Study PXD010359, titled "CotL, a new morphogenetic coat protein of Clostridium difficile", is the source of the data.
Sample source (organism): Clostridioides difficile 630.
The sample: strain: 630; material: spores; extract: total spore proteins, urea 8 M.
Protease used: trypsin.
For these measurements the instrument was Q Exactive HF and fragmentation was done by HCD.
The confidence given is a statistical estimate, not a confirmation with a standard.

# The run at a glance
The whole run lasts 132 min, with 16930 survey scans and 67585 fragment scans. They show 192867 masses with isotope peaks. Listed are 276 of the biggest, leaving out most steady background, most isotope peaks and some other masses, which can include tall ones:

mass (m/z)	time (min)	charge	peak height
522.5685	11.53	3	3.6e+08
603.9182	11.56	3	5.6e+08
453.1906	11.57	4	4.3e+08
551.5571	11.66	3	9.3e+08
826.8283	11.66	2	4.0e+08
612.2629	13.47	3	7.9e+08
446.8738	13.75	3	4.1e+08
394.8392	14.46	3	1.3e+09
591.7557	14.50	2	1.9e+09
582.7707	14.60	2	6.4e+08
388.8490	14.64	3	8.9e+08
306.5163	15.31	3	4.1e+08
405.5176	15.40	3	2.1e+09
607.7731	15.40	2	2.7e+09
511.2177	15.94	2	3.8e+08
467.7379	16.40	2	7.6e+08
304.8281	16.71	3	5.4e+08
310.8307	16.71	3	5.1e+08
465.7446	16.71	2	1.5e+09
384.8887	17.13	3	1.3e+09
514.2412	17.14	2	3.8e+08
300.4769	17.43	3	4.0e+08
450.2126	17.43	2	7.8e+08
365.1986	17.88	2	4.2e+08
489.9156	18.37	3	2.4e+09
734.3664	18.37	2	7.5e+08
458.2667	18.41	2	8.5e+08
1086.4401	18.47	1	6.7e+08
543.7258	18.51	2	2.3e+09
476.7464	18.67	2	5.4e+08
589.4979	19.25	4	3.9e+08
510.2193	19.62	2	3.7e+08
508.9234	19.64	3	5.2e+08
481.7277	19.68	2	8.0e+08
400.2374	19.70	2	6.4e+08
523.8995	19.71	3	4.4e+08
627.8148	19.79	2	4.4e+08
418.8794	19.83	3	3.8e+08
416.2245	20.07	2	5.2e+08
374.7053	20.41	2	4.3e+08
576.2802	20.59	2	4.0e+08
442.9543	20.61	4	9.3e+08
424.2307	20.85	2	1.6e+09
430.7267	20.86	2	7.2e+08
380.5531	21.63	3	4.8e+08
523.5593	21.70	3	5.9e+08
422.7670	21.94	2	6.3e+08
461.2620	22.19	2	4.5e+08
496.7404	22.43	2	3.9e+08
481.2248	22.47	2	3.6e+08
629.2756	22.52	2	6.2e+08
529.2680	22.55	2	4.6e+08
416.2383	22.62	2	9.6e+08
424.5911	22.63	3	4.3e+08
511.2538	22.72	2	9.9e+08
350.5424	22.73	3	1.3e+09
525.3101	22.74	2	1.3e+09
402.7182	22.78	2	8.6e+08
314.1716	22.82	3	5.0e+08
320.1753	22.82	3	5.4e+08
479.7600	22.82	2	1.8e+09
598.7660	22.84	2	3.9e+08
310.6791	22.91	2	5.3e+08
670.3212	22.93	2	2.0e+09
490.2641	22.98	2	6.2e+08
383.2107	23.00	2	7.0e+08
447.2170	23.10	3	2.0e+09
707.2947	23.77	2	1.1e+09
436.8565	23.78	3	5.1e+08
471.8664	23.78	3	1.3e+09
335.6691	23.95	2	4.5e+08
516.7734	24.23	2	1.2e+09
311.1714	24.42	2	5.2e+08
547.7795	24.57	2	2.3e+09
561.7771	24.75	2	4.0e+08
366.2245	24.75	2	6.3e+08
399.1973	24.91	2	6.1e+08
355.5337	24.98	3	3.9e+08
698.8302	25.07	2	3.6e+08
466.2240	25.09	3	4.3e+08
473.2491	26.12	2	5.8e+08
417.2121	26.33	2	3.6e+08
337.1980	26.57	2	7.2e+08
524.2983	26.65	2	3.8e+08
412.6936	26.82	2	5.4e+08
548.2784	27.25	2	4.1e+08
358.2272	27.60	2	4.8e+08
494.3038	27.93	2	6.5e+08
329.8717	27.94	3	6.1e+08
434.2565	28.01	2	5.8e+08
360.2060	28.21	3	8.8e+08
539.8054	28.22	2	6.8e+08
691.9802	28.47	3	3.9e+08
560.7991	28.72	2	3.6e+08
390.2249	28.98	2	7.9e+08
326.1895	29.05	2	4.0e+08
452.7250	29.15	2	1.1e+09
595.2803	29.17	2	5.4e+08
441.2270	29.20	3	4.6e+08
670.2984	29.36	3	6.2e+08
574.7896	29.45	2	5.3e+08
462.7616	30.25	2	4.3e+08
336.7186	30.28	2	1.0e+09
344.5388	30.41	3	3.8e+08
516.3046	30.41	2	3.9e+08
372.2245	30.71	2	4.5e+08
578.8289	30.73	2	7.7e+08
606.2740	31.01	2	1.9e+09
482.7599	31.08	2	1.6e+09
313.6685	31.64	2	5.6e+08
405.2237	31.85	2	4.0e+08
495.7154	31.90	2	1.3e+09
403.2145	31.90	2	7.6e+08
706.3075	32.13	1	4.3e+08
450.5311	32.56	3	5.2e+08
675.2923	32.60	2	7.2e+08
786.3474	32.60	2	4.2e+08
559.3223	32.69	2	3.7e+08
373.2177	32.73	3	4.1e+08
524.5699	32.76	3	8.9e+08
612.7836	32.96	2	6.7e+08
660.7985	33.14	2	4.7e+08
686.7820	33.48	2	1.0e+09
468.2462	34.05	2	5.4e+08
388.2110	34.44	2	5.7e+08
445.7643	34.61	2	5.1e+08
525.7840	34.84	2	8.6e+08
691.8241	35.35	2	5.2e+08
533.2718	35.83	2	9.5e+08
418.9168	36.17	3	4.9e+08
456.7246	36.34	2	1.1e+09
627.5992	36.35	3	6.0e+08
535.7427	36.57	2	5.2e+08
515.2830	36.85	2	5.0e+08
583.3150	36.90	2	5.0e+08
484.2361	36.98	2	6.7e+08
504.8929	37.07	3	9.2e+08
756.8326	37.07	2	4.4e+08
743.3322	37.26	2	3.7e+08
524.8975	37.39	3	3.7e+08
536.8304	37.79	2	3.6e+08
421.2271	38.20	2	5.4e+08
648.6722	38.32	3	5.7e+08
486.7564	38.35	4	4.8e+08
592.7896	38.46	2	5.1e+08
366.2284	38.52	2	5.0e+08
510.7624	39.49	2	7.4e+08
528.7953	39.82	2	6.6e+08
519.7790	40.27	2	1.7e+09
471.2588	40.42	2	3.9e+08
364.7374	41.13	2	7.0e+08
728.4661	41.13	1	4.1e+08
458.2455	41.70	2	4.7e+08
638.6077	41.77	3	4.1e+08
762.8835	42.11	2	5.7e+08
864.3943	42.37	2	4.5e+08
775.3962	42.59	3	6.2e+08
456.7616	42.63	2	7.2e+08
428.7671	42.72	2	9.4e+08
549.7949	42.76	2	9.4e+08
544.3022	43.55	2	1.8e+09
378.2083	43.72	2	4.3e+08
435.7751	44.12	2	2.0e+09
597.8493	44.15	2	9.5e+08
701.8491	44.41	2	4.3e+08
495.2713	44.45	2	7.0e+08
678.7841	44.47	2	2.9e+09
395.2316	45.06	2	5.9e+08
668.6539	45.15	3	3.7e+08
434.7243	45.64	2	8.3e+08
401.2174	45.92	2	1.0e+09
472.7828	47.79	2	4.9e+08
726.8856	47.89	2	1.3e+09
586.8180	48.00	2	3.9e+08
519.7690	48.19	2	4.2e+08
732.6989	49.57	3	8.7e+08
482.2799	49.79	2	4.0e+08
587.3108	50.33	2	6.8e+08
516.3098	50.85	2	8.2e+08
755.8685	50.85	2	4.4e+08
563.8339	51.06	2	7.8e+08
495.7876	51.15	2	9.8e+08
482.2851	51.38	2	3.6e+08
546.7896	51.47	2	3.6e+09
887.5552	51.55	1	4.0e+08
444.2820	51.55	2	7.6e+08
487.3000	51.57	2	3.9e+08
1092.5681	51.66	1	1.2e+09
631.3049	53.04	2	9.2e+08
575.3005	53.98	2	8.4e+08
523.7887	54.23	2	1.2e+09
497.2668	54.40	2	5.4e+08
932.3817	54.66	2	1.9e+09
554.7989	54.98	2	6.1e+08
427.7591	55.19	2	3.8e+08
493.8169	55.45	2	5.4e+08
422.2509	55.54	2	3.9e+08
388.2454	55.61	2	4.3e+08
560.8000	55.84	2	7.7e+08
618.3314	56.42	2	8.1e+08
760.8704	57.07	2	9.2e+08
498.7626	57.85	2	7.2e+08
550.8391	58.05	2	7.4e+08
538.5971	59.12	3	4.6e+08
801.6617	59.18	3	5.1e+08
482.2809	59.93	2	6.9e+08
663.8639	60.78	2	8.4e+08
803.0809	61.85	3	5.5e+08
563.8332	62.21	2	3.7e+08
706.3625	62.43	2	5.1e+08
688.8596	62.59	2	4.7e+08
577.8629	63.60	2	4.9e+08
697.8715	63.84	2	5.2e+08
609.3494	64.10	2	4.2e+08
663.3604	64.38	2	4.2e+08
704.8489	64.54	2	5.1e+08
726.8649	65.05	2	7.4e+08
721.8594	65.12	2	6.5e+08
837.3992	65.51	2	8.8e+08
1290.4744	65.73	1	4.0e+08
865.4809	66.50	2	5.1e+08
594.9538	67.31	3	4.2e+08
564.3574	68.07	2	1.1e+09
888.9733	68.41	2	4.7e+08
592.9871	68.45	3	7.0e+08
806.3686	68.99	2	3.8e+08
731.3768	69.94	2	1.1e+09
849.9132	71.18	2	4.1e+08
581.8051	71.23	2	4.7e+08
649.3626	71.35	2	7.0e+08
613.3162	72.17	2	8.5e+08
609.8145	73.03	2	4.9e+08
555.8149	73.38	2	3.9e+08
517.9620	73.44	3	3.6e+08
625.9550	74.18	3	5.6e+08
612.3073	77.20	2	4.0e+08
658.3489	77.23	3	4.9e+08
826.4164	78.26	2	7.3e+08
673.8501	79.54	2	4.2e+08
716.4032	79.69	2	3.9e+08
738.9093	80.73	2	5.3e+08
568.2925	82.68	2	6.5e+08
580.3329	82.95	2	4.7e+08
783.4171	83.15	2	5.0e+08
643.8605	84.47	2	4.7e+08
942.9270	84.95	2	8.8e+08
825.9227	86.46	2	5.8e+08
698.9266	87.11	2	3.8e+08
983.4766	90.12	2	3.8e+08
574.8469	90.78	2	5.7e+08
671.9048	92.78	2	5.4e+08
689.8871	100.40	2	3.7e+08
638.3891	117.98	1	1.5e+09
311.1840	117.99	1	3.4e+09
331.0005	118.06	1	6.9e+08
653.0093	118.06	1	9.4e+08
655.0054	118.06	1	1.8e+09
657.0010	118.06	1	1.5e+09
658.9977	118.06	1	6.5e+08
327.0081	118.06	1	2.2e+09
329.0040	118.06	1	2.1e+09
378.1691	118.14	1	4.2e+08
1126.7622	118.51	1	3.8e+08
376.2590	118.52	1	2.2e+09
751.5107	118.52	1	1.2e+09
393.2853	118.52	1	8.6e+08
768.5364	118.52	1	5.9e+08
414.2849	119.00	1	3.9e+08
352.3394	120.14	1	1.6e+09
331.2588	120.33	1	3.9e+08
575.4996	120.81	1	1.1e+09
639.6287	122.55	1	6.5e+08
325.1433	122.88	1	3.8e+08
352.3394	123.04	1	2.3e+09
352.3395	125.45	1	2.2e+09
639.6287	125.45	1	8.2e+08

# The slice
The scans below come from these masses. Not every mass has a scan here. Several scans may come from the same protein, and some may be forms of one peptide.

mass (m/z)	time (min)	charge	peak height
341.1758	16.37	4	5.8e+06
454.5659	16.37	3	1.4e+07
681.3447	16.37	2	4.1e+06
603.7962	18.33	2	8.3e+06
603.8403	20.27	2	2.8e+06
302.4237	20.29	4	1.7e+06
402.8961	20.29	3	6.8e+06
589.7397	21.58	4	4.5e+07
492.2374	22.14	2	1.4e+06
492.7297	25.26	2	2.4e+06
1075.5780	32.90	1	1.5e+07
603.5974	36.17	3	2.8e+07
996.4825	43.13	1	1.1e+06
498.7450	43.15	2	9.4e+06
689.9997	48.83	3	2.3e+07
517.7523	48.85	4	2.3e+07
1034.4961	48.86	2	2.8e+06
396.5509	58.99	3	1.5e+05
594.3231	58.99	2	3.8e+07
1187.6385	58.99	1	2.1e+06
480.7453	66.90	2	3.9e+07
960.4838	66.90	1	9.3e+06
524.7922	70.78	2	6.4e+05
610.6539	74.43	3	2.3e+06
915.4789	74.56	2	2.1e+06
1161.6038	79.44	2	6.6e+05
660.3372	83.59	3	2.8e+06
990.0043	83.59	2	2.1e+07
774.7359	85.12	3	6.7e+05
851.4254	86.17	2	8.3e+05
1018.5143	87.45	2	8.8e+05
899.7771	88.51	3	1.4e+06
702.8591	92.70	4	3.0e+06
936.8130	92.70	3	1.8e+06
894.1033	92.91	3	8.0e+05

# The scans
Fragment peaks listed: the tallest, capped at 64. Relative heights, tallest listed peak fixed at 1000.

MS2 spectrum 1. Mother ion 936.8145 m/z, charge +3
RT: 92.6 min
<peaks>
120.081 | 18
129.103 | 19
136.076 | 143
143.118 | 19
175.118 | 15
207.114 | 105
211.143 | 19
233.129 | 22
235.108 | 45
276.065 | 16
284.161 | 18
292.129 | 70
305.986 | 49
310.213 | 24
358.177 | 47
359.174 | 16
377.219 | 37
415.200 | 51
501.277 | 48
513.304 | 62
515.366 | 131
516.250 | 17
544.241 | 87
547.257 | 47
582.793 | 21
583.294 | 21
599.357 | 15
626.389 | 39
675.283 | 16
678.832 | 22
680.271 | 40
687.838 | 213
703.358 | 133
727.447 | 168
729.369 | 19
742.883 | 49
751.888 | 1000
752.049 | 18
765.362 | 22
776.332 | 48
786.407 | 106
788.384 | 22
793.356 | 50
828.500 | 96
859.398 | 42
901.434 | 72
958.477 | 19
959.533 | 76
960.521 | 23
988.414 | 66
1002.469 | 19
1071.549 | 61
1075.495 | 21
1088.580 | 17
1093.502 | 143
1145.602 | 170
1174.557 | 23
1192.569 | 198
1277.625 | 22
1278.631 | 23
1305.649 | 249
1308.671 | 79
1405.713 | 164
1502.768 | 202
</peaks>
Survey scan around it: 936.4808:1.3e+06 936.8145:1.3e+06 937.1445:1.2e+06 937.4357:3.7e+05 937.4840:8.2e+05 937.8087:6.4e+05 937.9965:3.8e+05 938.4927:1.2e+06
Call: AYGIDC[Carbamidomethyl]IGKDVIPPYGEMTPDVLRK with an M+1 precursor (99%)
From: Indolepyruvate oxidoreductase subunit IorA (iorA, Q181W5)
Peak labels: y1-H2O at 129.103 | imm Y at 136.076 | a2 at 207.114 | internal IP at 211.143 | b2 at 235.108 | internal DC[Carbamidomethyl] at 276.065 | b3 at 292.129 | internal VIP at 310.213 | internal PPY at 358.177 | internal PPYG at 415.200 | y4 at 515.366 | internal PPYGE at 544.241 | b10^2 at 547.257 | internal PPYGEM at 675.283 | b6 at 680.271 | y12^2 at 703.358 | y6 at 727.447 | y13-H2O^2 at 742.883 | y13^2 at 751.888 | a7 at 765.362 | b7 at 793.356 | y7 at 828.500 | y8 at 959.533 | y9-NH3 at 1071.549 | b10-H2O at 1075.495 | y9 at 1088.580 | b10 at 1093.502 | y10 at 1145.602 | b11-H2O at 1174.557 | b11 at 1192.569 | b12 at 1305.649 | y11 at 1308.671 | y12 at 1405.713 | y13 at 1502.768

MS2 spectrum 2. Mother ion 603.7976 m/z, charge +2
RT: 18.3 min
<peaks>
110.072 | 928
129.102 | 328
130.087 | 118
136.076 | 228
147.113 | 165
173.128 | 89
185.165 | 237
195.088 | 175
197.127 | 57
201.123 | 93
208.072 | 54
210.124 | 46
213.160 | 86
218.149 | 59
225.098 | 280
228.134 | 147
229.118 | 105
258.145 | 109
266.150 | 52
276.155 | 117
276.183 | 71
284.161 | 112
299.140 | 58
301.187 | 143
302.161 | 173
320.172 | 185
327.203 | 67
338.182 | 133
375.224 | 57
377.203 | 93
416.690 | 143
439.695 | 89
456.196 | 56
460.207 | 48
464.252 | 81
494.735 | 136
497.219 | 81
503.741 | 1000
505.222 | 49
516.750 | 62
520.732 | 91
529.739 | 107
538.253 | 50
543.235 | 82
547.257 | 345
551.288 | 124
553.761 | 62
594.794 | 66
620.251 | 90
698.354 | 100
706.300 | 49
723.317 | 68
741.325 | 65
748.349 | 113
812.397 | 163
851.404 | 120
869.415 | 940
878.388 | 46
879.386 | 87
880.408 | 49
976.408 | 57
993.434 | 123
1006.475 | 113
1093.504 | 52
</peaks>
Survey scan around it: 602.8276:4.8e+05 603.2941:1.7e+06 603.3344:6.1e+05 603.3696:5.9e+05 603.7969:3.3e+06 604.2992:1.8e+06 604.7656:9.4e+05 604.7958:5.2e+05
Call: VLNMKDDNEK with an M+1 precursor (99%)
From: Indolepyruvate oxidoreductase subunit IorA (iorA, Q181W5)
Peak labels: y1-H2O at 129.102 | y1-NH3 at 130.087 | y1 at 147.113 | a2 at 185.165 | b2 at 213.160 | y2-H2O at 258.145 | y2 at 276.155 | b3 at 327.203 | y8^2 at 497.219 | y4 at 505.222 | y9^2 at 553.761 | y5 at 620.251 | y6 at 748.349 | y7 at 879.386 | y8-NH3 at 976.408 | y8 at 993.434

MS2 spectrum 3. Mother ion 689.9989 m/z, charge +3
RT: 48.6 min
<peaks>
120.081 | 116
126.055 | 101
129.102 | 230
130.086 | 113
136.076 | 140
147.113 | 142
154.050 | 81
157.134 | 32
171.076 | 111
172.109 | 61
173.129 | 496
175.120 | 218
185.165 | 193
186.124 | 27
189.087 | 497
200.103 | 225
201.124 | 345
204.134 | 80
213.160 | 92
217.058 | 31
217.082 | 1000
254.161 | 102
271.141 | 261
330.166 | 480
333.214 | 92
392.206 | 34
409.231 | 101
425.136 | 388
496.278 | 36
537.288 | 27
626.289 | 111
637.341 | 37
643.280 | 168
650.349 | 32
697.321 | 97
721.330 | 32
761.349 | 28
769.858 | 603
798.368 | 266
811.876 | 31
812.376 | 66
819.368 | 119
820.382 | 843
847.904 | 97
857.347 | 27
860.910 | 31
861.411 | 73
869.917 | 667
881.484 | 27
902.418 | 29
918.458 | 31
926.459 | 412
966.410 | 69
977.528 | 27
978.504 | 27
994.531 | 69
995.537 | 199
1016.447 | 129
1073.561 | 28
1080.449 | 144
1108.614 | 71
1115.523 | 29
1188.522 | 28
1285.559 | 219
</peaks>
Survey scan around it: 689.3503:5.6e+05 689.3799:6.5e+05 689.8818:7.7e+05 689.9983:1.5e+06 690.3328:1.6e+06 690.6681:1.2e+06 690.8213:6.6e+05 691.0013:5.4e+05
Call: SELVTPRPPSFC[Carbamidomethyl]AGC[Carbamidomethyl]PHR (99%)
From: Indolepyruvate oxidoreductase subunit IorA (iorA, Q181W5)
Peak labels: imm F at 120.081 | internal VT-CO at 173.129 | y1 at 175.120 | internal LV-CO at 185.165 | a2 at 189.087 | internal VT at 201.124 | internal LV at 213.160 | b2 at 217.082 | internal PR at 254.161 | b3 at 330.166 | y3-NH3 at 392.206 | y3 at 409.231 | y5 at 626.289 | y11^2 at 643.280 | y6 at 697.321 | y12^2 at 721.330 | y13-NH3^2 at 761.349 | y13^2 at 769.858 | y14-NH3^2 at 811.876 | y14^2 at 820.382 | y7 at 857.347 | y15-H2O^2 at 860.910 | y15-NH3^2 at 861.411 | y15^2 at 869.917 | y16^2 at 926.459 | y11 at 1285.559

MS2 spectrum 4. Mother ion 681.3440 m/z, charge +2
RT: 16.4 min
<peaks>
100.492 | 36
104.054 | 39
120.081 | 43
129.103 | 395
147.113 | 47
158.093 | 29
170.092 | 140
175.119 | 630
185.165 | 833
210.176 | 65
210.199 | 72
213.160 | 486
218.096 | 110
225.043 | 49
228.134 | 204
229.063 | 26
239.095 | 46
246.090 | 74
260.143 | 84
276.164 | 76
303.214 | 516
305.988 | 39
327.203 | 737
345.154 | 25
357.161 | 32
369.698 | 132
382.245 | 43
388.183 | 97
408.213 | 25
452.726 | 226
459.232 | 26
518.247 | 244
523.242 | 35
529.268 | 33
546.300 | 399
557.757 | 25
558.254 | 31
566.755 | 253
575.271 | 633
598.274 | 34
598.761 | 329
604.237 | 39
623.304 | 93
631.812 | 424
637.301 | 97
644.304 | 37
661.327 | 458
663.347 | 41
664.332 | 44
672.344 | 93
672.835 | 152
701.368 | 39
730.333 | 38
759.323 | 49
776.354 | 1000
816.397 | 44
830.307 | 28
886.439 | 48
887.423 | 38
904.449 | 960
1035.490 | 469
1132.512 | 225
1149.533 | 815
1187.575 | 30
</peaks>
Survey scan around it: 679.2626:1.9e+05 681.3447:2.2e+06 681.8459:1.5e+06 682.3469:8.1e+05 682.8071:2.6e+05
Call: VLNMKDDNEKR (99%)
From: Indolepyruvate oxidoreductase subunit IorA (iorA, Q181W5)
Peak labels: imm M at 104.054 | y1-NH3 at 158.093 | y1 at 175.119 | a2 at 185.165 | b2 at 213.160 | internal NM-CO at 218.096 | internal LN at 228.134 | internal NM at 246.090 | internal MK at 260.143 | y2 at 303.214 | b3 at 327.203 | y7^2 at 452.726 | y8^2 at 518.247 | y4-NH3 at 529.268 | y4 at 546.300 | y9-NH3^2 at 566.755 | y9^2 at 575.271 | y10-NH3^2 at 623.304 | y10^2 at 631.812 | y5-NH3 at 644.304 | y5 at 661.327 | precursor-H2O^2 at 672.344 | precursor-NH3^2 at 672.835 | b6 at 701.368 | y6-NH3 at 759.323 | y6 at 776.354 | b7 at 816.397 | y7-H2O at 886.439 | y7-NH3 at 887.423 | y7 at 904.449 | y8 at 1035.490 | y9-NH3 at 1132.512 | y9 at 1149.533 | b10 at 1187.575

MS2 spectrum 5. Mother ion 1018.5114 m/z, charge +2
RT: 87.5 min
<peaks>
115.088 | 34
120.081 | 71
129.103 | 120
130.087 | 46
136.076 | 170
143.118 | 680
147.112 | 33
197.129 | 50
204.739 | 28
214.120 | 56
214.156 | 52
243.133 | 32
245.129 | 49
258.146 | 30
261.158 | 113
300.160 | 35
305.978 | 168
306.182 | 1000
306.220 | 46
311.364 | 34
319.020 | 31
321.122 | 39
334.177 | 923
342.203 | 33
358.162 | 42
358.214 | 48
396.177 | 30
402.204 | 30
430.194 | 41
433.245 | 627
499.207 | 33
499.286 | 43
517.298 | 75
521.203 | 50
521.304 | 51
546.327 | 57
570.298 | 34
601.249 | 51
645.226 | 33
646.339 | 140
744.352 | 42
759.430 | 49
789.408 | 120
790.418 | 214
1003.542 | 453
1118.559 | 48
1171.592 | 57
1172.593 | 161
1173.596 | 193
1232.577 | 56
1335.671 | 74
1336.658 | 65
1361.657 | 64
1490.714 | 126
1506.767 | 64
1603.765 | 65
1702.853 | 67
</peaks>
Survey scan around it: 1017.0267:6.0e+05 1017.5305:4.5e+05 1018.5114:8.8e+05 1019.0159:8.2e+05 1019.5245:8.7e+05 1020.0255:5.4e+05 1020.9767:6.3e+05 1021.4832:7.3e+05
Call: [Carbamidomethyl]-IYVIEENDPFIEEQIK (70%)
From: Indolepyruvate oxidoreductase subunit IorA (iorA, Q181W5), if the peptide is right
Peak labels: imm F at 120.081 | y1-H2O at 129.103 | y1-NH3 at 130.087 | imm Y at 136.076 | a1 at 143.118 | y1 at 147.112 | internal IE at 243.133 | internal PF at 245.129 | internal FI at 261.158 | a2 at 306.182 | b2 at 334.177 | internal VIE at 342.203 | internal PFI at 358.214 | b3 at 433.245 | y4-H2O at 499.286 | y4 at 517.298 | b4 at 546.327 | y5 at 646.339 | internal PFIEEQ at 744.352 | y6 at 759.430 | y8 at 1003.542 | y9 at 1118.559 | y11 at 1361.657 | y12 at 1490.714 | y14 at 1702.853

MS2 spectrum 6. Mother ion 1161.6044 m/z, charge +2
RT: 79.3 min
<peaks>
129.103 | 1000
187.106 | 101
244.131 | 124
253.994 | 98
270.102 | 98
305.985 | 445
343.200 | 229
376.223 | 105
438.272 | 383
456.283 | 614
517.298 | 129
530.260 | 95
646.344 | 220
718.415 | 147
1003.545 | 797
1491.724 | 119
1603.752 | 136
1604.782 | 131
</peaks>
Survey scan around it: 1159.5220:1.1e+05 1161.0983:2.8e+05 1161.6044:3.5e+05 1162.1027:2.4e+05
Call: VDKIYVIEENDPFIEEQIK with an M+1 precursor (80%); else VDKIYVIEEN[Deamidated]DPFIEEQIK (5%)
Either deamidation, or the instrument picked a heavier isotope.
From: Indolepyruvate oxidoreductase subunit IorA (iorA, Q181W5)
Peak labels, taking the likeliest candidate: y1-H2O at 129.103 | a2 at 187.106 | internal DK at 244.131 | b3 at 343.200 | internal IYV at 376.223 | b4-H2O at 438.272 | b4 at 456.283 | y4 at 517.298 | y5 at 646.344 | b6 at 718.415 | y8 at 1003.545

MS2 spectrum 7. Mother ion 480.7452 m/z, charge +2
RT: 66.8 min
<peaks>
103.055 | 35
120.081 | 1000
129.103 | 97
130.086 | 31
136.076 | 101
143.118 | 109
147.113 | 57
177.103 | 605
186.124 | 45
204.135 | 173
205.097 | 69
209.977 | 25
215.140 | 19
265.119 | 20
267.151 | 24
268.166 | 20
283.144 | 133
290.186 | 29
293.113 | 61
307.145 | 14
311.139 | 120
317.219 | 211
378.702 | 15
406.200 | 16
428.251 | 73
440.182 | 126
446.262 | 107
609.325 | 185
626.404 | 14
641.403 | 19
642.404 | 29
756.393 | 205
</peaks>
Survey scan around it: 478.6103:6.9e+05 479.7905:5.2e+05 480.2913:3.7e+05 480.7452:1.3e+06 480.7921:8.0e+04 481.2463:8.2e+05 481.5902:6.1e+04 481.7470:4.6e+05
Call: GFFYELGK (99%)
From: Indolepyruvate oxidoreductase subunit IorA (iorA, Q181W5)
Peak labels: imm F at 120.081 | y1-H2O at 129.103 | y1-NH3 at 130.086 | imm Y at 136.076 | y1 at 147.113 | a2 at 177.103 | y2-H2O at 186.124 | y2 at 204.135 | b2 at 205.097 | internal YE-CO at 265.119 | internal FY-CO at 283.144 | internal YE at 293.113 | internal FY at 311.139 | y3 at 317.219 | y6^2 at 378.702 | internal YEL at 406.200 | y4-H2O at 428.251 | internal FYE at 440.182 | y4 at 446.262 | y5 at 609.325 | y6 at 756.393

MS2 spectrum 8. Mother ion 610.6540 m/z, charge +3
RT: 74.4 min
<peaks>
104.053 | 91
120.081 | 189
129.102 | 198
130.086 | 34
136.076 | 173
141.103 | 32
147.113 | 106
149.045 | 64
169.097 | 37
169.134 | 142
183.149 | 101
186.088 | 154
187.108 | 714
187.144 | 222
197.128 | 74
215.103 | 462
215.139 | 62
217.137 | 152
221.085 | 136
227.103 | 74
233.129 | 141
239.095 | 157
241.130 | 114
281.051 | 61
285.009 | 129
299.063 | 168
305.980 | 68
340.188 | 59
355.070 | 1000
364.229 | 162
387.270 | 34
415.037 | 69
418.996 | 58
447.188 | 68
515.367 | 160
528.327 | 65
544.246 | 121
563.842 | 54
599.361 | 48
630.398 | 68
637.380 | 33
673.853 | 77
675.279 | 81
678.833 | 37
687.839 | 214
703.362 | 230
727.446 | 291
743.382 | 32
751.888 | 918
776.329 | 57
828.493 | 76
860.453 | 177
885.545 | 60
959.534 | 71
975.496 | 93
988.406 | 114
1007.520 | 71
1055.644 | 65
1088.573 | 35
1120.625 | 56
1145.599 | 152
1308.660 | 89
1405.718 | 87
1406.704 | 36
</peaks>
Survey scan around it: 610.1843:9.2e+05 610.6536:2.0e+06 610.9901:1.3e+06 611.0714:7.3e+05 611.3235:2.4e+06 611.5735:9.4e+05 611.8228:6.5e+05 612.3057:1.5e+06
Call: DVIPPYGEMTPDVLRK (99%)
From: Indolepyruvate oxidoreductase subunit IorA (iorA, Q181W5)
Peak labels: imm M at 104.053 | y1-H2O at 129.102 | y1-NH3 at 130.086 | imm Y at 136.076 | y1 at 147.113 | a2 at 187.108 | b2 at 215.103 | y6^2 at 364.229 | internal PYGE at 447.188 | y4 at 515.367 | y5 at 630.398 | internal PPYGEM at 675.279 | y12^2 at 703.362 | y6 at 727.446 | y13-NH3^2 at 743.382 | y13^2 at 751.888 | y7 at 828.493 | y8 at 959.534 | y9 at 1088.573 | y10 at 1145.599 | y11 at 1308.660 | y12 at 1405.718

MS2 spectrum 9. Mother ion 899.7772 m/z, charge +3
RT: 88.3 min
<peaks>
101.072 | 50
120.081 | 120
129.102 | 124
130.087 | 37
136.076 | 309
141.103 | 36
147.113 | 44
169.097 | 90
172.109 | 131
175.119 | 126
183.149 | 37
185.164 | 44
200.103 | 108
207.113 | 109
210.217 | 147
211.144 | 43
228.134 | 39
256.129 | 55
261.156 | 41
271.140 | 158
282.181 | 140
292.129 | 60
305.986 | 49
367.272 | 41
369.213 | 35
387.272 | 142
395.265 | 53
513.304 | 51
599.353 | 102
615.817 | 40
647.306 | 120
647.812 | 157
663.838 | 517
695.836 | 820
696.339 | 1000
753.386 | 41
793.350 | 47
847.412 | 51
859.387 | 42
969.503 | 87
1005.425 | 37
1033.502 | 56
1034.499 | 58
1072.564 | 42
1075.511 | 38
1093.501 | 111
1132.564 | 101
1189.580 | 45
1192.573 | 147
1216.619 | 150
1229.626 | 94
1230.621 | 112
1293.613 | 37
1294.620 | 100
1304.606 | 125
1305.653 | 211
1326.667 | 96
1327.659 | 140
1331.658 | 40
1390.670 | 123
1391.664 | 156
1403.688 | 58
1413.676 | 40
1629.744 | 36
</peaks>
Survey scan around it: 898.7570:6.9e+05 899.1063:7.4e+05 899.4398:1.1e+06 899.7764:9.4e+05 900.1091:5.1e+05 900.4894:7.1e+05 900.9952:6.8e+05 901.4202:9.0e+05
Call: AYGIDC[Carbamidomethyl]IGKDVIPPYGEM[Oxidation]TPDVLR with an M+2 precursor (90%)
From: Indolepyruvate oxidoreductase subunit IorA (iorA, Q181W5)
Peak labels: imm Y at 136.076 | y1 at 175.119 | a2 at 207.113 | b3 at 292.129 | y3 at 387.272 | y5 at 599.353 | y11^2 at 647.306 | y11^2 13C at 647.812 | y12-CH4SO^2 at 663.838 | y12^2 at 695.836 | y12^2 13C at 696.339 | b7 at 793.350 | y9-CH4SO at 969.503 | y9 at 1033.502 | y9 13C at 1034.499 | b10 at 1093.501 | y10-CH4SO at 1132.564 | b11 at 1192.573 | y11 at 1293.613 | y11 13C at 1294.620 | b12 at 1305.653 | y12-CH4SO at 1326.667 | y12-CH4SO 13C at 1327.659 | y12 at 1390.670 | y12 13C at 1391.664

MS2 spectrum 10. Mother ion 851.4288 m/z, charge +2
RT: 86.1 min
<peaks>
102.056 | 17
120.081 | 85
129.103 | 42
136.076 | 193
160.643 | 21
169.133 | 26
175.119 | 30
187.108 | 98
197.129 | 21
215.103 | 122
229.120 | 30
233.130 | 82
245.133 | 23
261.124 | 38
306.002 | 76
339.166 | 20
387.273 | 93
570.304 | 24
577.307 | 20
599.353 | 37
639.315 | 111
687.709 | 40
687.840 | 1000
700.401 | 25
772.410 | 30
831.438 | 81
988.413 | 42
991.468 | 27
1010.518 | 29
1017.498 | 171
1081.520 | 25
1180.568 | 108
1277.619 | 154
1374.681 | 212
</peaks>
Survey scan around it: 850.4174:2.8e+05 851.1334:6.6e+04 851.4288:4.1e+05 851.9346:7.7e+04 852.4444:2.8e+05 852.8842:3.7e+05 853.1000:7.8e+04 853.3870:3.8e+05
Compared with scan 8, this peptide measures about 128.10 Da lighter. The peaks in common include that scan's b2. Moved by the same mass: scan 8's y4 to 387.273 (y3 here), y6 to 599.353 (y5 here), y7 to 700.401 (y6 here), y8 to 831.438 (y7 here), y10 to 1017.498 (y9 here).
Call: DVIPPYGEMTPDVLR (99%)
From: Indolepyruvate oxidoreductase subunit IorA (iorA, Q181W5)
Peak labels: imm E at 102.056 | imm Y at 136.076 | y1 at 175.119 | a2 at 187.108 | b2 at 215.103 | internal PY-CO at 233.130 | internal PY at 261.124 | y3 at 387.273 | y5 at 599.353 | y11^2 at 639.315 | y12^2 at 687.840 | y6 at 700.401 | y7 at 831.438 | y9 at 1017.498 | y10 at 1180.568 | y11 at 1277.619 | y12 at 1374.681

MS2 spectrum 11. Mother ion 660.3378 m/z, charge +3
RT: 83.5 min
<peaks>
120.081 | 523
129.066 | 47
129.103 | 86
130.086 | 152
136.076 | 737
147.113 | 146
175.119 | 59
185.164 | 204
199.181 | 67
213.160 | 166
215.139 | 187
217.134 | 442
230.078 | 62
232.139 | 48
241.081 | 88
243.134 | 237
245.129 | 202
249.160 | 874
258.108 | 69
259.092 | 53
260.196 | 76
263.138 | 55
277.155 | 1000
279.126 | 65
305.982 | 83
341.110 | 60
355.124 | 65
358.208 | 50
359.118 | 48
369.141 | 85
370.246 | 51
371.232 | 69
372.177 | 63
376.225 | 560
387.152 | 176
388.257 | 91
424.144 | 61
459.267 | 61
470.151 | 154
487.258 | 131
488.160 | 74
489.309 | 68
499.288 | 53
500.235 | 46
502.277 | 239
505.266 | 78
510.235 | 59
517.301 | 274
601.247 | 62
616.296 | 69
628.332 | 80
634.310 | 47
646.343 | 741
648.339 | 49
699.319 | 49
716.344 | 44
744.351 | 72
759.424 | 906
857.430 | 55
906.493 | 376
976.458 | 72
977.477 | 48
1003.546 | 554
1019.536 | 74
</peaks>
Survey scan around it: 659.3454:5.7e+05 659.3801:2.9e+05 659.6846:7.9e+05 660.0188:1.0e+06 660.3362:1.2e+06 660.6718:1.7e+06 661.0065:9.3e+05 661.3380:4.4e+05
Call: IYVIEENDPFIEEQIK (99%)
From: Indolepyruvate oxidoreductase subunit IorA (iorA, Q181W5)
Peak labels: imm F at 120.081 | y1-H2O at 129.103 | y1-NH3 at 130.086 | imm Y at 136.076 | y1 at 147.113 | internal VI-CO at 185.164 | internal VI at 213.160 | internal IE-CO at 215.139 | internal PF-CO at 217.134 | internal ND at 230.078 | internal EE-H2O at 241.081 | internal IE at 243.134 | internal PF at 245.129 | a2 at 249.160 | internal EQ at 258.108 | internal EE at 259.092 | y2 at 260.196 | internal YV at 263.138 | b2 at 277.155 | internal END-H2O at 341.110 | b3-H2O at 358.208 | internal END at 359.118 | internal EEQ-H2O at 369.141 | y3-H2O at 370.246 | y3-NH3 at 371.232 | internal IEE at 372.177 | b3 at 376.225 | internal EEQ at 387.152 | y3 at 388.257 | internal PFIE at 487.258 | internal EEND at 488.160 | b4 at 489.309 | y4-H2O at 499.288 | internal IEEQ at 500.235 | y8^2 at 502.277 | internal YVIE at 505.266 | y4 at 517.301 | internal PFIEE at 616.296 | y5-H2O at 628.332 | y5 at 646.343 | y6 at 759.424 | y7 at 906.493 | b8 at 976.458 | y8 at 1003.546

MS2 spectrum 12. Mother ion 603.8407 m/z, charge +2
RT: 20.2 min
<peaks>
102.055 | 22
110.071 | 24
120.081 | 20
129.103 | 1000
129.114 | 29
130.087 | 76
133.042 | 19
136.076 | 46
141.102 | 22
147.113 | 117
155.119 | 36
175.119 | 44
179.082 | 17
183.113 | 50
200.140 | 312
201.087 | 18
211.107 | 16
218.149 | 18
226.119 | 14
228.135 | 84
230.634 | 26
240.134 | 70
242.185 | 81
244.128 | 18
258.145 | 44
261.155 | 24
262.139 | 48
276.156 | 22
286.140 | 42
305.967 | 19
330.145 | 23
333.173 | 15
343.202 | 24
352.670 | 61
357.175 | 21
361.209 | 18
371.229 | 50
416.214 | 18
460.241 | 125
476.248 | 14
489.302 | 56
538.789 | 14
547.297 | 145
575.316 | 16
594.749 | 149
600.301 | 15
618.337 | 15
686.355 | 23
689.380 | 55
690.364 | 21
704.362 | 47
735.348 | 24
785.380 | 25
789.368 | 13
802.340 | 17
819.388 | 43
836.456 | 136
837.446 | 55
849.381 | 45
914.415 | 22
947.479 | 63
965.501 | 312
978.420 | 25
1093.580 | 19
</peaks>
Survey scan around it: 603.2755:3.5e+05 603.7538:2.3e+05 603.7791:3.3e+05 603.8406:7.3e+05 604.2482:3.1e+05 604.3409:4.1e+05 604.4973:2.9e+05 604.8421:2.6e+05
Call: IKEFAEKVDK (99%)
From: Indolepyruvate oxidoreductase subunit IorA (iorA, Q181W5)
Peak labels: imm E at 102.055 | imm F at 120.081 | y1-H2O at 129.103 | y1-NH3 at 130.087 | y1 at 147.113 | b2 at 242.185 | y2-H2O at 244.128 | y2 at 262.139 | y3-H2O at 343.202 | y3 at 361.209 | b3 at 371.229 | internal KEFA at 476.248 | y4 at 489.302 | y9-NH3^2 at 538.789 | y9^2 at 547.297 | y5 at 618.337 | y6 at 689.380 | y7 at 836.456 | y8-H2O at 947.479 | y8 at 965.501 | y9 at 1093.580

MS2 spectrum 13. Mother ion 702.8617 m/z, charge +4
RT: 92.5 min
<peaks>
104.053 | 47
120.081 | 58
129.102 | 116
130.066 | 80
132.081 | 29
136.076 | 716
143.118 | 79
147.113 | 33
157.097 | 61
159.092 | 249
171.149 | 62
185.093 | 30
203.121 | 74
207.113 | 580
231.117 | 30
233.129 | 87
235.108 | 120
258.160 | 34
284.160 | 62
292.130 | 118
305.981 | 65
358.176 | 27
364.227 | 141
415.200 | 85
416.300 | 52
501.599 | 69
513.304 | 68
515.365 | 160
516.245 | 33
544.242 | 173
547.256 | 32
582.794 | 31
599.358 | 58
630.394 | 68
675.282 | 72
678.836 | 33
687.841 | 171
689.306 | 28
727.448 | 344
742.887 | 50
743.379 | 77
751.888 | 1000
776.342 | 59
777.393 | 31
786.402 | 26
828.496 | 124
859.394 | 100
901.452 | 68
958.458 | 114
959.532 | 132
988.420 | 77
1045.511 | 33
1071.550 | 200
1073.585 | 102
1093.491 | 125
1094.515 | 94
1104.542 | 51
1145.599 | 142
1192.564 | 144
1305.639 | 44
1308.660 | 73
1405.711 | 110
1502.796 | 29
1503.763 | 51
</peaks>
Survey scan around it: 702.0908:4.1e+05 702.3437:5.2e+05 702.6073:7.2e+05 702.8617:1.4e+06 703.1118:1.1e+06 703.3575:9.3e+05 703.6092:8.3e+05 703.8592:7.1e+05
Call: AYGIDC[Carbamidomethyl]IGKDVIPPYGEMTPDVLRK with an M+1 precursor (99%)
From: Indolepyruvate oxidoreductase subunit IorA (iorA, Q181W5)
Peak labels: imm M at 104.053 | y1-H2O at 129.102 | imm Y at 136.076 | y1 at 147.113 | a2 at 207.113 | b2 at 235.108 | b3 at 292.130 | internal PPY at 358.176 | y6^2 at 364.227 | internal PPYG at 415.200 | y3 at 416.300 | y13^3 at 501.599 | y4 at 515.365 | internal PPYGE at 544.242 | b10^2 at 547.256 | y5 at 630.394 | internal PPYGEM at 675.282 | y6 at 727.448 | y13-H2O^2 at 742.887 | y13-NH3^2 at 743.379 | y13^2 at 751.888 | y7 at 828.496 | y8 at 959.532 | y9-NH3 at 1071.550 | b10 at 1093.491 | y10 at 1145.599 | b11 at 1192.564 | b12 at 1305.639 | y11 at 1308.660 | y12 at 1405.711

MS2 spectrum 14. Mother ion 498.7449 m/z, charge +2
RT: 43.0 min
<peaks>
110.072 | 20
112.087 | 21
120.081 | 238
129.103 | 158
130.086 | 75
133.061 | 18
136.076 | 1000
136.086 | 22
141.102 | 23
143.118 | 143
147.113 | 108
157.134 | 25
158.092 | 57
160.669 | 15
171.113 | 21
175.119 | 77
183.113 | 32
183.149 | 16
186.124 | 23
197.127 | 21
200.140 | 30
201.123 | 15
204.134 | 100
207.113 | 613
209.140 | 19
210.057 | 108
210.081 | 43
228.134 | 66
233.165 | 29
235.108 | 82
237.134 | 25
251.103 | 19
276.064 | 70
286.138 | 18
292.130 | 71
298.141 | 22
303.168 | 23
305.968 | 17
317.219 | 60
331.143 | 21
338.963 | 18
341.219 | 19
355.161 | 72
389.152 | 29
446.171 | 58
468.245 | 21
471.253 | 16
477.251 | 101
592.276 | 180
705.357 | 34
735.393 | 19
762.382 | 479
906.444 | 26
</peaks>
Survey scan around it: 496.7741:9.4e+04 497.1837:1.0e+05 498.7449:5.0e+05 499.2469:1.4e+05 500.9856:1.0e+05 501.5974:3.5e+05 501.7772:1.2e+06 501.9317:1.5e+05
Call: AYGIDC[Carbamidomethyl]IGK (99%)
From: Indolepyruvate oxidoreductase subunit IorA (iorA, Q181W5)
Peak labels: y1-H2O at 129.103 | y1-NH3 at 130.086 | imm Y at 136.076 | internal GI-CO at 143.118 | y1 at 147.113 | internal GI at 171.113 | y2-H2O at 186.124 | y2 at 204.134 | a2 at 207.113 | b2 at 235.108 | internal DC[Carbamidomethyl] at 276.064 | internal GID at 286.138 | b3 at 292.130 | y3 at 317.219 | internal C[Carbamidomethyl]IG at 331.143 | internal IDC[Carbamidomethyl] at 389.152 | internal GIDC[Carbamidomethyl] at 446.171 | y4 at 477.251 | y5 at 592.276 | y6 at 705.357 | y7 at 762.382

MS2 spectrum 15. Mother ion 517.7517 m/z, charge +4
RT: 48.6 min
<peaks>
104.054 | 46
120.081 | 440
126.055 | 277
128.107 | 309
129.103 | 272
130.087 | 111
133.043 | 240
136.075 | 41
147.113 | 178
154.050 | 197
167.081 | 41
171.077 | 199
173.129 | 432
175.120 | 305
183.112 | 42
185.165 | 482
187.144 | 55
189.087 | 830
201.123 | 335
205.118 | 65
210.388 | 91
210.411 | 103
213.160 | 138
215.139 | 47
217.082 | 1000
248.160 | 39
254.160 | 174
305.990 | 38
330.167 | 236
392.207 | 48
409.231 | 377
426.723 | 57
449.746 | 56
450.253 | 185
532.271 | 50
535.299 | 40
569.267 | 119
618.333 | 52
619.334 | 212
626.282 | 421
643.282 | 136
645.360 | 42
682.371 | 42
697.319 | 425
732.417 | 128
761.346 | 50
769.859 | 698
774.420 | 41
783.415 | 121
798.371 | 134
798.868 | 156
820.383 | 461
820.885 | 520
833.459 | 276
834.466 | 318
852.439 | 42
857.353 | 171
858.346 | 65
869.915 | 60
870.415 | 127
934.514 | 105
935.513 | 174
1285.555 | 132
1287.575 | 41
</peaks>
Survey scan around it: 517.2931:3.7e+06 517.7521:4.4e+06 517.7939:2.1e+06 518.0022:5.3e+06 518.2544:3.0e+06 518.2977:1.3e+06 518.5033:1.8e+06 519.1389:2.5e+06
Same neutral mass as scan 3, in a different charge state and at about the same time. The peaks in common include that scan's y5, y6, y7, y11, y11^2, y13^2, y14^2 and y15^2.
Call: SELVTPRPPSFC[Carbamidomethyl]AGC[Carbamidomethyl]PHR (99%)
From: Indolepyruvate oxidoreductase subunit IorA (iorA, Q181W5)
Peak labels: imm F at 120.081 | imm C(cam) at 133.043 | y1 at 175.120 | internal LV-CO at 185.165 | a2 at 189.087 | y3^2 at 205.118 | internal LV at 213.160 | b2 at 217.082 | internal PR at 254.160 | b3 at 330.167 | y3-NH3 at 392.207 | y3 at 409.231 | internal PRPPS at 535.299 | y4 at 569.267 | y5 at 626.282 | y11^2 at 643.282 | internal PRPPSF at 682.371 | y6 at 697.319 | y13-NH3^2 at 761.346 | y13^2 at 769.859 | y14^2 at 820.383 | y14^2 13C at 820.885 | y7 at 857.353 | y15^2 at 869.915 | y11 at 1285.555
Another precursor seems to contribute: VTTLEELTK [z=2] - y1 at 147.113 | b2 at 201.123 | y2 at 248.160 | y5 at 619.334 | y6 at 732.417 | y7 at 833.459 | y8 at 934.514

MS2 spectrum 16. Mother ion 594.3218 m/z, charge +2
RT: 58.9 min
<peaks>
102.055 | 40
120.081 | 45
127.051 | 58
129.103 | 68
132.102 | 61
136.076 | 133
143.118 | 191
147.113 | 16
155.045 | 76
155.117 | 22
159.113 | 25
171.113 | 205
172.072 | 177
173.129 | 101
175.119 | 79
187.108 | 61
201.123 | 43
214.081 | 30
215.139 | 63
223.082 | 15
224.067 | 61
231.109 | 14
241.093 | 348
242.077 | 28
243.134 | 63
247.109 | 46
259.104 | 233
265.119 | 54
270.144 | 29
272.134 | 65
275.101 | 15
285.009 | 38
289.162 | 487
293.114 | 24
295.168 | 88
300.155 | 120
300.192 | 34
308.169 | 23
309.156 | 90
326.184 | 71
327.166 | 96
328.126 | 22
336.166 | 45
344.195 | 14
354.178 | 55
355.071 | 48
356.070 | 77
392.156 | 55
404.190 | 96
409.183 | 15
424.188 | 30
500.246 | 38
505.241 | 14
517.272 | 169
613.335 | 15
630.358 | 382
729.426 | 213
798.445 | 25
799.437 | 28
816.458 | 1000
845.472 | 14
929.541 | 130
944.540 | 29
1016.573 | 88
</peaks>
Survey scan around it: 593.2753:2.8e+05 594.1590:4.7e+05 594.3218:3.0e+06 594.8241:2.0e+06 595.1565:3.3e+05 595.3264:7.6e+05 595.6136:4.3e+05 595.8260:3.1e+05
Call: GNSISVILDNR (99%)
From: Indolepyruvate oxidoreductase subunit IorA (iorA, Q181W5)
Peak labels: b2-NH3 at 155.045 | internal SV-CO at 159.113 | b2 at 172.072 | internal SI-CO at 173.129 | y1 at 175.119 | internal SV at 187.108 | internal SI at 201.123 | a3 at 231.109 | b3-H2O at 241.093 | b3-NH3 at 242.077 | b3 at 259.104 | y2-NH3 at 272.134 | y2 at 289.162 | internal ISV at 300.192 | b4-H2O at 354.178 | y3 at 404.190 | y4-NH3 at 500.246 | y4 at 517.272 | y5-NH3 at 613.335 | y5 at 630.358 | y6 at 729.426 | y7-H2O at 798.445 | y7-NH3 at 799.437 | y7 at 816.458 | y8 at 929.541 | y9 at 1016.573

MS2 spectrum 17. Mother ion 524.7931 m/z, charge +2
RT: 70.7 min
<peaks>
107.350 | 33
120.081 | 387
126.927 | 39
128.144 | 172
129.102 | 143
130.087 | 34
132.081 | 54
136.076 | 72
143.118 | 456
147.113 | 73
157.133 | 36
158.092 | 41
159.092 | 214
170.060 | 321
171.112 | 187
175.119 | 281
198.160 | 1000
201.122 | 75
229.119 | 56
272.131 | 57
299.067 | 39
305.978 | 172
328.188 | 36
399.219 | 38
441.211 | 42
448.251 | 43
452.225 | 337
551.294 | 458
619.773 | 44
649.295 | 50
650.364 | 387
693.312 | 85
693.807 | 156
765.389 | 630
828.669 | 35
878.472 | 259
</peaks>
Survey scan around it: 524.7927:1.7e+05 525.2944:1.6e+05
Call: GLLDVVYNR (99%)
From: Indolepyruvate oxidoreductase subunit IorA (iorA, Q181W5)
Peak labels: imm Y at 136.076 | a2 at 143.118 | y1-NH3 at 158.092 | b2 at 171.112 | y1 at 175.119 | internal LD-CO at 201.122 | internal LD at 229.119 | y2-NH3 at 272.131 | internal LDV at 328.188 | b4 at 399.219 | y3 at 452.225 | y4 at 551.294 | y5 at 650.364 | y6 at 765.389 | y7 at 878.472

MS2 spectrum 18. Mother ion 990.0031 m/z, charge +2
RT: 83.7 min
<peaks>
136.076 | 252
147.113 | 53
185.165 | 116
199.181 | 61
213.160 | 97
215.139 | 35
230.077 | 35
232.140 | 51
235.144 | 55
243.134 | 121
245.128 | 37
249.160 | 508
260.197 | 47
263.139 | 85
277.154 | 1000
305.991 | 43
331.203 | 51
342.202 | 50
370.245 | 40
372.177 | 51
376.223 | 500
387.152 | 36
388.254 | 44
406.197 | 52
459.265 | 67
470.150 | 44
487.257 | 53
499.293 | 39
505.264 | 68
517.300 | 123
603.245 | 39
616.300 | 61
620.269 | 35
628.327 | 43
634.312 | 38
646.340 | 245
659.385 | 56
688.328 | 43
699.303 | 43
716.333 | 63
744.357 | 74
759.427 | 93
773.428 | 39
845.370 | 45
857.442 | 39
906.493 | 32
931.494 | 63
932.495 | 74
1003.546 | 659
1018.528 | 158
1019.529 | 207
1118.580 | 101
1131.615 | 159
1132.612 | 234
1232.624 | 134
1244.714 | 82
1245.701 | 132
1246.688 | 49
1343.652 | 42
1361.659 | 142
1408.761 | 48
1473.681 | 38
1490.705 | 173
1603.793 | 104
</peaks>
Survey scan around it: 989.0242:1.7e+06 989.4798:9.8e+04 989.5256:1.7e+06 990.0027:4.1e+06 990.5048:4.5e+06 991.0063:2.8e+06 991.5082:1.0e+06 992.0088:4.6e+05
Same neutral mass as scan 11, in a different charge state and at about the same time. Shared peaks include scan 11's y1, y2, y3, y4, y5, y6, y7 and y8.
Call: IYVIEENDPFIEEQIK (99%)
From: Indolepyruvate oxidoreductase subunit IorA (iorA, Q181W5)
Peak labels: imm Y at 136.076 | y1 at 147.113 | internal VI-CO at 185.165 | internal VI at 213.160 | internal IE-CO at 215.139 | internal ND at 230.077 | internal YV-CO at 235.144 | internal IE at 243.134 | internal PF at 245.128 | a2 at 249.160 | y2 at 260.197 | internal YV at 263.139 | b2 at 277.154 | y3-H2O at 370.245 | internal IEE at 372.177 | b3 at 376.223 | internal EEQ at 387.152 | y3 at 388.254 | internal PFIE at 487.257 | y4-H2O at 499.293 | internal YVIE at 505.264 | y4 at 517.300 | internal PFIEE at 616.300 | y5-H2O at 628.327 | y5 at 646.340 | internal PFIEEQ at 744.357 | y6 at 759.427 | y7 at 906.493 | y8 at 1003.546 | y9 at 1118.580 | y10 at 1232.624 | y11-H2O at 1343.652 | y11 at 1361.659 | y12-NH3 at 1473.681 | y12 at 1490.705 | y13 at 1603.793
Another precursor seems to contribute: LLDNNYILSSANSINIGR [z=2] - y2 at 232.140 | b3 at 342.202 | y4 at 459.265 | y6 at 659.385 | y7 at 773.428 | y9 at 931.494 | y10 at 1018.528 | y11 at 1131.615

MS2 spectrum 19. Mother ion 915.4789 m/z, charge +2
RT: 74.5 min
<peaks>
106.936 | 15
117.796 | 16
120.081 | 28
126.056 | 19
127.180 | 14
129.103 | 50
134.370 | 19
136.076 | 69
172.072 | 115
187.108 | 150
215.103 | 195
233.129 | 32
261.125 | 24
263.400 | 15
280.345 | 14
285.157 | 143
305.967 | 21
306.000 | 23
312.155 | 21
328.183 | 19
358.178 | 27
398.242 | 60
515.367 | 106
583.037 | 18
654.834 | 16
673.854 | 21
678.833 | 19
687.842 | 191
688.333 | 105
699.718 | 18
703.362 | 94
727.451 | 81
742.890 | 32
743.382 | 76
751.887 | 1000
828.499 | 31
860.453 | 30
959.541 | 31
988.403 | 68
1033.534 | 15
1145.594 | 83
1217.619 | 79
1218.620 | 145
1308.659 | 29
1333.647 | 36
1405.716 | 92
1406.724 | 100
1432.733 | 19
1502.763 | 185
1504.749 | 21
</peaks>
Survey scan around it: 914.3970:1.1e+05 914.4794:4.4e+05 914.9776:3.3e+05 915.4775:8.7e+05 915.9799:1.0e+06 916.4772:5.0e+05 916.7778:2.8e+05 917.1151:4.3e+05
The same neutral mass as scan 8, in a different charge state and at about the same time. The peaks in common include scan 8's y6, y7, y8, y10, y11, y12, y12^2 and y13^2.
Call: DVIPPYGEMTPDVLRK (99%)
From: Indolepyruvate oxidoreductase subunit IorA (iorA, Q181W5)
Peak labels: y1-H2O at 129.103 | imm Y at 136.076 | a2 at 187.108 | b2 at 215.103 | internal PY-CO at 233.129 | internal PY at 261.125 | internal PDV at 312.155 | b3 at 328.183 | internal PPY at 358.178 | y4 at 515.367 | y11^2 at 654.834 | y12^2 at 703.362 | y6 at 727.451 | y13-H2O^2 at 742.890 | y13-NH3^2 at 743.382 | y13^2 at 751.887 | y7 at 828.499 | y8 at 959.541 | y10 at 1145.594 | y11 at 1308.659 | y12 at 1405.716 | y12 13C at 1406.724 | y13 at 1502.763

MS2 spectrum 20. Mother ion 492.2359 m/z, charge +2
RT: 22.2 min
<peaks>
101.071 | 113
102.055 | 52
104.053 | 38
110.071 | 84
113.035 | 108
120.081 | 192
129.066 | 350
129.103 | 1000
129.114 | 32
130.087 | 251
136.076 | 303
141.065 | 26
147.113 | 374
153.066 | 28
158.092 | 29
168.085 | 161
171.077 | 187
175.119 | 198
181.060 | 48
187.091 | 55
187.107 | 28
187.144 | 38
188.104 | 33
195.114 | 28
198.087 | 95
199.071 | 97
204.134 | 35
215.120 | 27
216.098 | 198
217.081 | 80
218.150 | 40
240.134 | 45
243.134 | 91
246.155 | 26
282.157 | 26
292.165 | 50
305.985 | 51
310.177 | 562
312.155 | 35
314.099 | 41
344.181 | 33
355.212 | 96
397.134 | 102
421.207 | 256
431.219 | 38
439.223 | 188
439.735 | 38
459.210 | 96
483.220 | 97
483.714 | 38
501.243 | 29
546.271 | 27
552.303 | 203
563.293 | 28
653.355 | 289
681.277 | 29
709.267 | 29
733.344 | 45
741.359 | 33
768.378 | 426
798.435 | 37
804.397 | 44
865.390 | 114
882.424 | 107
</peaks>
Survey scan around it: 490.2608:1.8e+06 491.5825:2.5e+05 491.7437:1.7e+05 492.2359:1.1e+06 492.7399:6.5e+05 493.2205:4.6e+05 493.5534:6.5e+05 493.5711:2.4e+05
Call: TNDTIEYK (99%)
From: Indolepyruvate oxidoreductase subunit IorA (iorA, Q181W5)
Peak labels: imm E at 102.055 | y1-H2O at 129.103 | y1-NH3 at 130.087 | imm Y at 136.076 | y1 at 147.113 | a2 at 188.104 | b2-H2O at 198.087 | b2-NH3 at 199.071 | b2 at 216.098 | internal DT at 217.081 | internal IE at 243.134 | y2-H2O at 292.165 | y2 at 310.177 | b3-NH3 at 314.099 | internal TIE at 344.181 | y3-H2O at 421.207 | y3 at 439.223 | internal DTIE at 459.210 | y4 at 552.303 | y5 at 653.355 | y6 at 768.378 | y7-NH3 at 865.390 | y7 at 882.424

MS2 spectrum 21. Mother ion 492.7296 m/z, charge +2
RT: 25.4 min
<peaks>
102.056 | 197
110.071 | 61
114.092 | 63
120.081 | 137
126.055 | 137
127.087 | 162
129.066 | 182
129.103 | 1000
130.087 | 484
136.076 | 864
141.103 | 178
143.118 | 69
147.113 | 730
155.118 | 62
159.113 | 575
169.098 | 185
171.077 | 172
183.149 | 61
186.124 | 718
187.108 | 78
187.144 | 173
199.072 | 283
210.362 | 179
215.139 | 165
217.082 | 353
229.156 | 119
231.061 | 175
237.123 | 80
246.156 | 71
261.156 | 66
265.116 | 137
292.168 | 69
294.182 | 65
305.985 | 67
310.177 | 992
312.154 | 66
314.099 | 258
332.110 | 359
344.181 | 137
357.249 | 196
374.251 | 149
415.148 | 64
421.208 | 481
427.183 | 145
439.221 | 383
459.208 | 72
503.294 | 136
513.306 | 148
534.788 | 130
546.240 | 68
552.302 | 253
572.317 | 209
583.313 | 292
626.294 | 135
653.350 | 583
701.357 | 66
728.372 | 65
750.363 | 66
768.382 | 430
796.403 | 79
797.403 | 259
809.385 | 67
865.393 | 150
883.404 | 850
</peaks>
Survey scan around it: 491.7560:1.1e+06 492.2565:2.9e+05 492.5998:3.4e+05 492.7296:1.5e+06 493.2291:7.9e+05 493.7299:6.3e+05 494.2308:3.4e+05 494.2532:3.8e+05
Relative to scan 20, this peptide measures about 0.99 Da heavier. The peaks in common include scan 20's y1, y2, y3, y4, y5 and y6. Shifted by that mass: that scan's b2 to 217.082, y7 to 883.404.
Call: TN[Deamidated]DTIEYK (99%)
From: Indolepyruvate oxidoreductase subunit IorA (iorA, Q181W5)
Peak labels: imm E at 102.056 | y1-H2O at 129.103 | y1-NH3 at 130.087 | imm Y at 136.076 | y1 at 147.113 | internal TI-CO at 187.144 | b2-H2O at 199.072 | internal TI at 215.139 | b2 at 217.082 | internal N[Deamidated]D at 231.061 | y2-H2O at 292.168 | y2 at 310.177 | b3-H2O at 314.099 | b3 at 332.110 | internal TIE at 344.181 | b4-H2O at 415.148 | y3-H2O at 421.208 | y3 at 439.221 | internal DTIE at 459.208 | b5 at 546.240 | y4 at 552.302 | y5 at 653.350 | y6-H2O at 750.363 | y6 at 768.382 | y7-H2O at 865.393 | y7 at 883.404

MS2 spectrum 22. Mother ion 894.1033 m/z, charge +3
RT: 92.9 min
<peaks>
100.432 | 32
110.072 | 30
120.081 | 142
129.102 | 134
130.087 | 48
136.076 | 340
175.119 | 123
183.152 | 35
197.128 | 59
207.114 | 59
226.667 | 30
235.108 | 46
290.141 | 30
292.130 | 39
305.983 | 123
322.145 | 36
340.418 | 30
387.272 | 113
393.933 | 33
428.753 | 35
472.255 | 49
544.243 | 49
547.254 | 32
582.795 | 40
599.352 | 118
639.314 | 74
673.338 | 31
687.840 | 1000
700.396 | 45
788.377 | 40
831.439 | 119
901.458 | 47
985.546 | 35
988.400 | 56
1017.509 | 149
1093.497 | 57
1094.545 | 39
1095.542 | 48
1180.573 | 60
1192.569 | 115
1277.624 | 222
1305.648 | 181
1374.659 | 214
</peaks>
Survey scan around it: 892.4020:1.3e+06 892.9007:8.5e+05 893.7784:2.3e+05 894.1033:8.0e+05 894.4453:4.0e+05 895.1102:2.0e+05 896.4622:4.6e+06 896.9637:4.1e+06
Call: AYGIDC[Carbamidomethyl]IGKDVIPPYGEMTPDVLR with an M+1 precursor (90%)
From: Indolepyruvate oxidoreductase subunit IorA (iorA, Q181W5)
Peak labels: imm Y at 136.076 | y1 at 175.119 | a2 at 207.114 | b2 at 235.108 | b3 at 292.130 | y3 at 387.272 | internal PPYGE at 544.243 | b10^2 at 547.254 | y5 at 599.352 | y11^2 at 639.314 | y12^2 at 687.840 | y6 at 700.396 | y7 at 831.439 | y9 at 1017.509 | b10 at 1093.497 | y10 at 1180.573 | b11 at 1192.569 | y11 at 1277.624 | b12 at 1305.648

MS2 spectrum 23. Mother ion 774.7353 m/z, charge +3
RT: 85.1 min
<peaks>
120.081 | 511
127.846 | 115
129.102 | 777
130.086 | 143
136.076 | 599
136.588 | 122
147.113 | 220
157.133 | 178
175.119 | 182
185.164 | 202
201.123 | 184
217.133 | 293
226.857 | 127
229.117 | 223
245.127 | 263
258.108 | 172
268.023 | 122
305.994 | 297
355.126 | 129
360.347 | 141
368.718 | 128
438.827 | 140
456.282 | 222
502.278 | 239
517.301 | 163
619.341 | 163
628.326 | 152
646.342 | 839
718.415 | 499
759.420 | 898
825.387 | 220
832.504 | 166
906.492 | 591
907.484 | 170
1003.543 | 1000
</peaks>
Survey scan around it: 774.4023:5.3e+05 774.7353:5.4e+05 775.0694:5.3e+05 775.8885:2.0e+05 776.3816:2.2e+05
Call: VDKIYVIEENDPFIEEQIK with an M+1 precursor (98%)
From: Indolepyruvate oxidoreductase subunit IorA (iorA, Q181W5)
Peak labels: imm F at 120.081 | y1-H2O at 129.102 | y1-NH3 at 130.086 | imm Y at 136.076 | y1 at 147.113 | internal PF-CO at 217.133 | internal PF at 245.127 | internal EQ at 258.108 | b4 at 456.282 | y8^2 at 502.278 | y4 at 517.301 | b5 at 619.341 | y5-H2O at 628.326 | y5 at 646.342 | b6 at 718.415 | y6 at 759.420 | y7 at 906.492 | y8 at 1003.543

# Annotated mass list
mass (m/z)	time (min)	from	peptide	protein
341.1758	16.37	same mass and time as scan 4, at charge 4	VLNMKDDNEKR	iorA
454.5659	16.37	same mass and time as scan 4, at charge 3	VLNMKDDNEKR	iorA
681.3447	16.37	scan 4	VLNMKDDNEKR	iorA
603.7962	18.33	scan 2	VLNMKDDNEK with an M+1 precursor	iorA
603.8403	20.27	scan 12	IKEFAEKVDK	iorA
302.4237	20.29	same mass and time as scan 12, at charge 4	IKEFAEKVDK	iorA
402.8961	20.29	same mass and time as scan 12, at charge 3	IKEFAEKVDK	iorA
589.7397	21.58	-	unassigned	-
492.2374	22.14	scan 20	TNDTIEYK	iorA
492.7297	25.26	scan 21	TN[Deamidated]DTIEYK	iorA
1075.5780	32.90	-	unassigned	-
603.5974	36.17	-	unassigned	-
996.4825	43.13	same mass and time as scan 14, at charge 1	AYGIDC[Carbamidomethyl]IGK	iorA
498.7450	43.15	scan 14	AYGIDC[Carbamidomethyl]IGK	iorA
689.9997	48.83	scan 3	SELVTPRPPSFC[Carbamidomethyl]AGC[Carbamidomethyl]PHR	iorA
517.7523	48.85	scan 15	SELVTPRPPSFC[Carbamidomethyl]AGC[Carbamidomethyl]PHR	iorA
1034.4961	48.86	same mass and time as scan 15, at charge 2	SELVTPRPPSFC[Carbamidomethyl]AGC[Carbamidomethyl]PHR	iorA
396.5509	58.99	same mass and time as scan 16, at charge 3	GNSISVILDNR	iorA
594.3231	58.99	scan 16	GNSISVILDNR	iorA
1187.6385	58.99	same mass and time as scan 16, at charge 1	GNSISVILDNR	iorA
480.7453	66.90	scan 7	GFFYELGK	iorA
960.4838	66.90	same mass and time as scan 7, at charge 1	GFFYELGK	iorA
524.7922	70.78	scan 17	GLLDVVYNR	iorA
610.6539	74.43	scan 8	DVIPPYGEMTPDVLRK	iorA
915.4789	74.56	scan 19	DVIPPYGEMTPDVLRK	iorA
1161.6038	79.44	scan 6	VDKIYVIEENDPFIEEQIK with an M+1 precursor (uncertain)	iorA
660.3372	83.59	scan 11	IYVIEENDPFIEEQIK	iorA
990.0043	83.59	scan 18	IYVIEENDPFIEEQIK	iorA
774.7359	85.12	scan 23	VDKIYVIEENDPFIEEQIK with an M+1 precursor	iorA
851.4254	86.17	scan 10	DVIPPYGEMTPDVLR	iorA
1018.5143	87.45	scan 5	[Carbamidomethyl]-IYVIEENDPFIEEQIK (uncertain)	iorA, if the peptide is right
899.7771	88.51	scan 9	AYGIDC[Carbamidomethyl]IGKDVIPPYGEM[Oxidation]TPDVLR with an M+2 precursor	iorA
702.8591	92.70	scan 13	AYGIDC[Carbamidomethyl]IGKDVIPPYGEMTPDVLRK with an M+1 precursor	iorA
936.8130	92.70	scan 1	AYGIDC[Carbamidomethyl]IGKDVIPPYGEMTPDVLRK with an M+1 precursor	iorA
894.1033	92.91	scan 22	AYGIDC[Carbamidomethyl]IGKDVIPPYGEMTPDVLR with an M+1 precursor	iorA

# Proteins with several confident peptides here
- Scans 1, 2, 3, 4, 6, 7, 8, 9, 10, 11, 12, 13, 14, 15, 16, 17, 18, 19, 20, 21, 22 and 23: 15 peptides of Indolepyruvate oxidoreductase subunit IorA (iorA, Q181W5). These scans cover residues 266-316, 322-355, 398-408 and 425-444 of its 595 residues. Scan 5 may belong here too.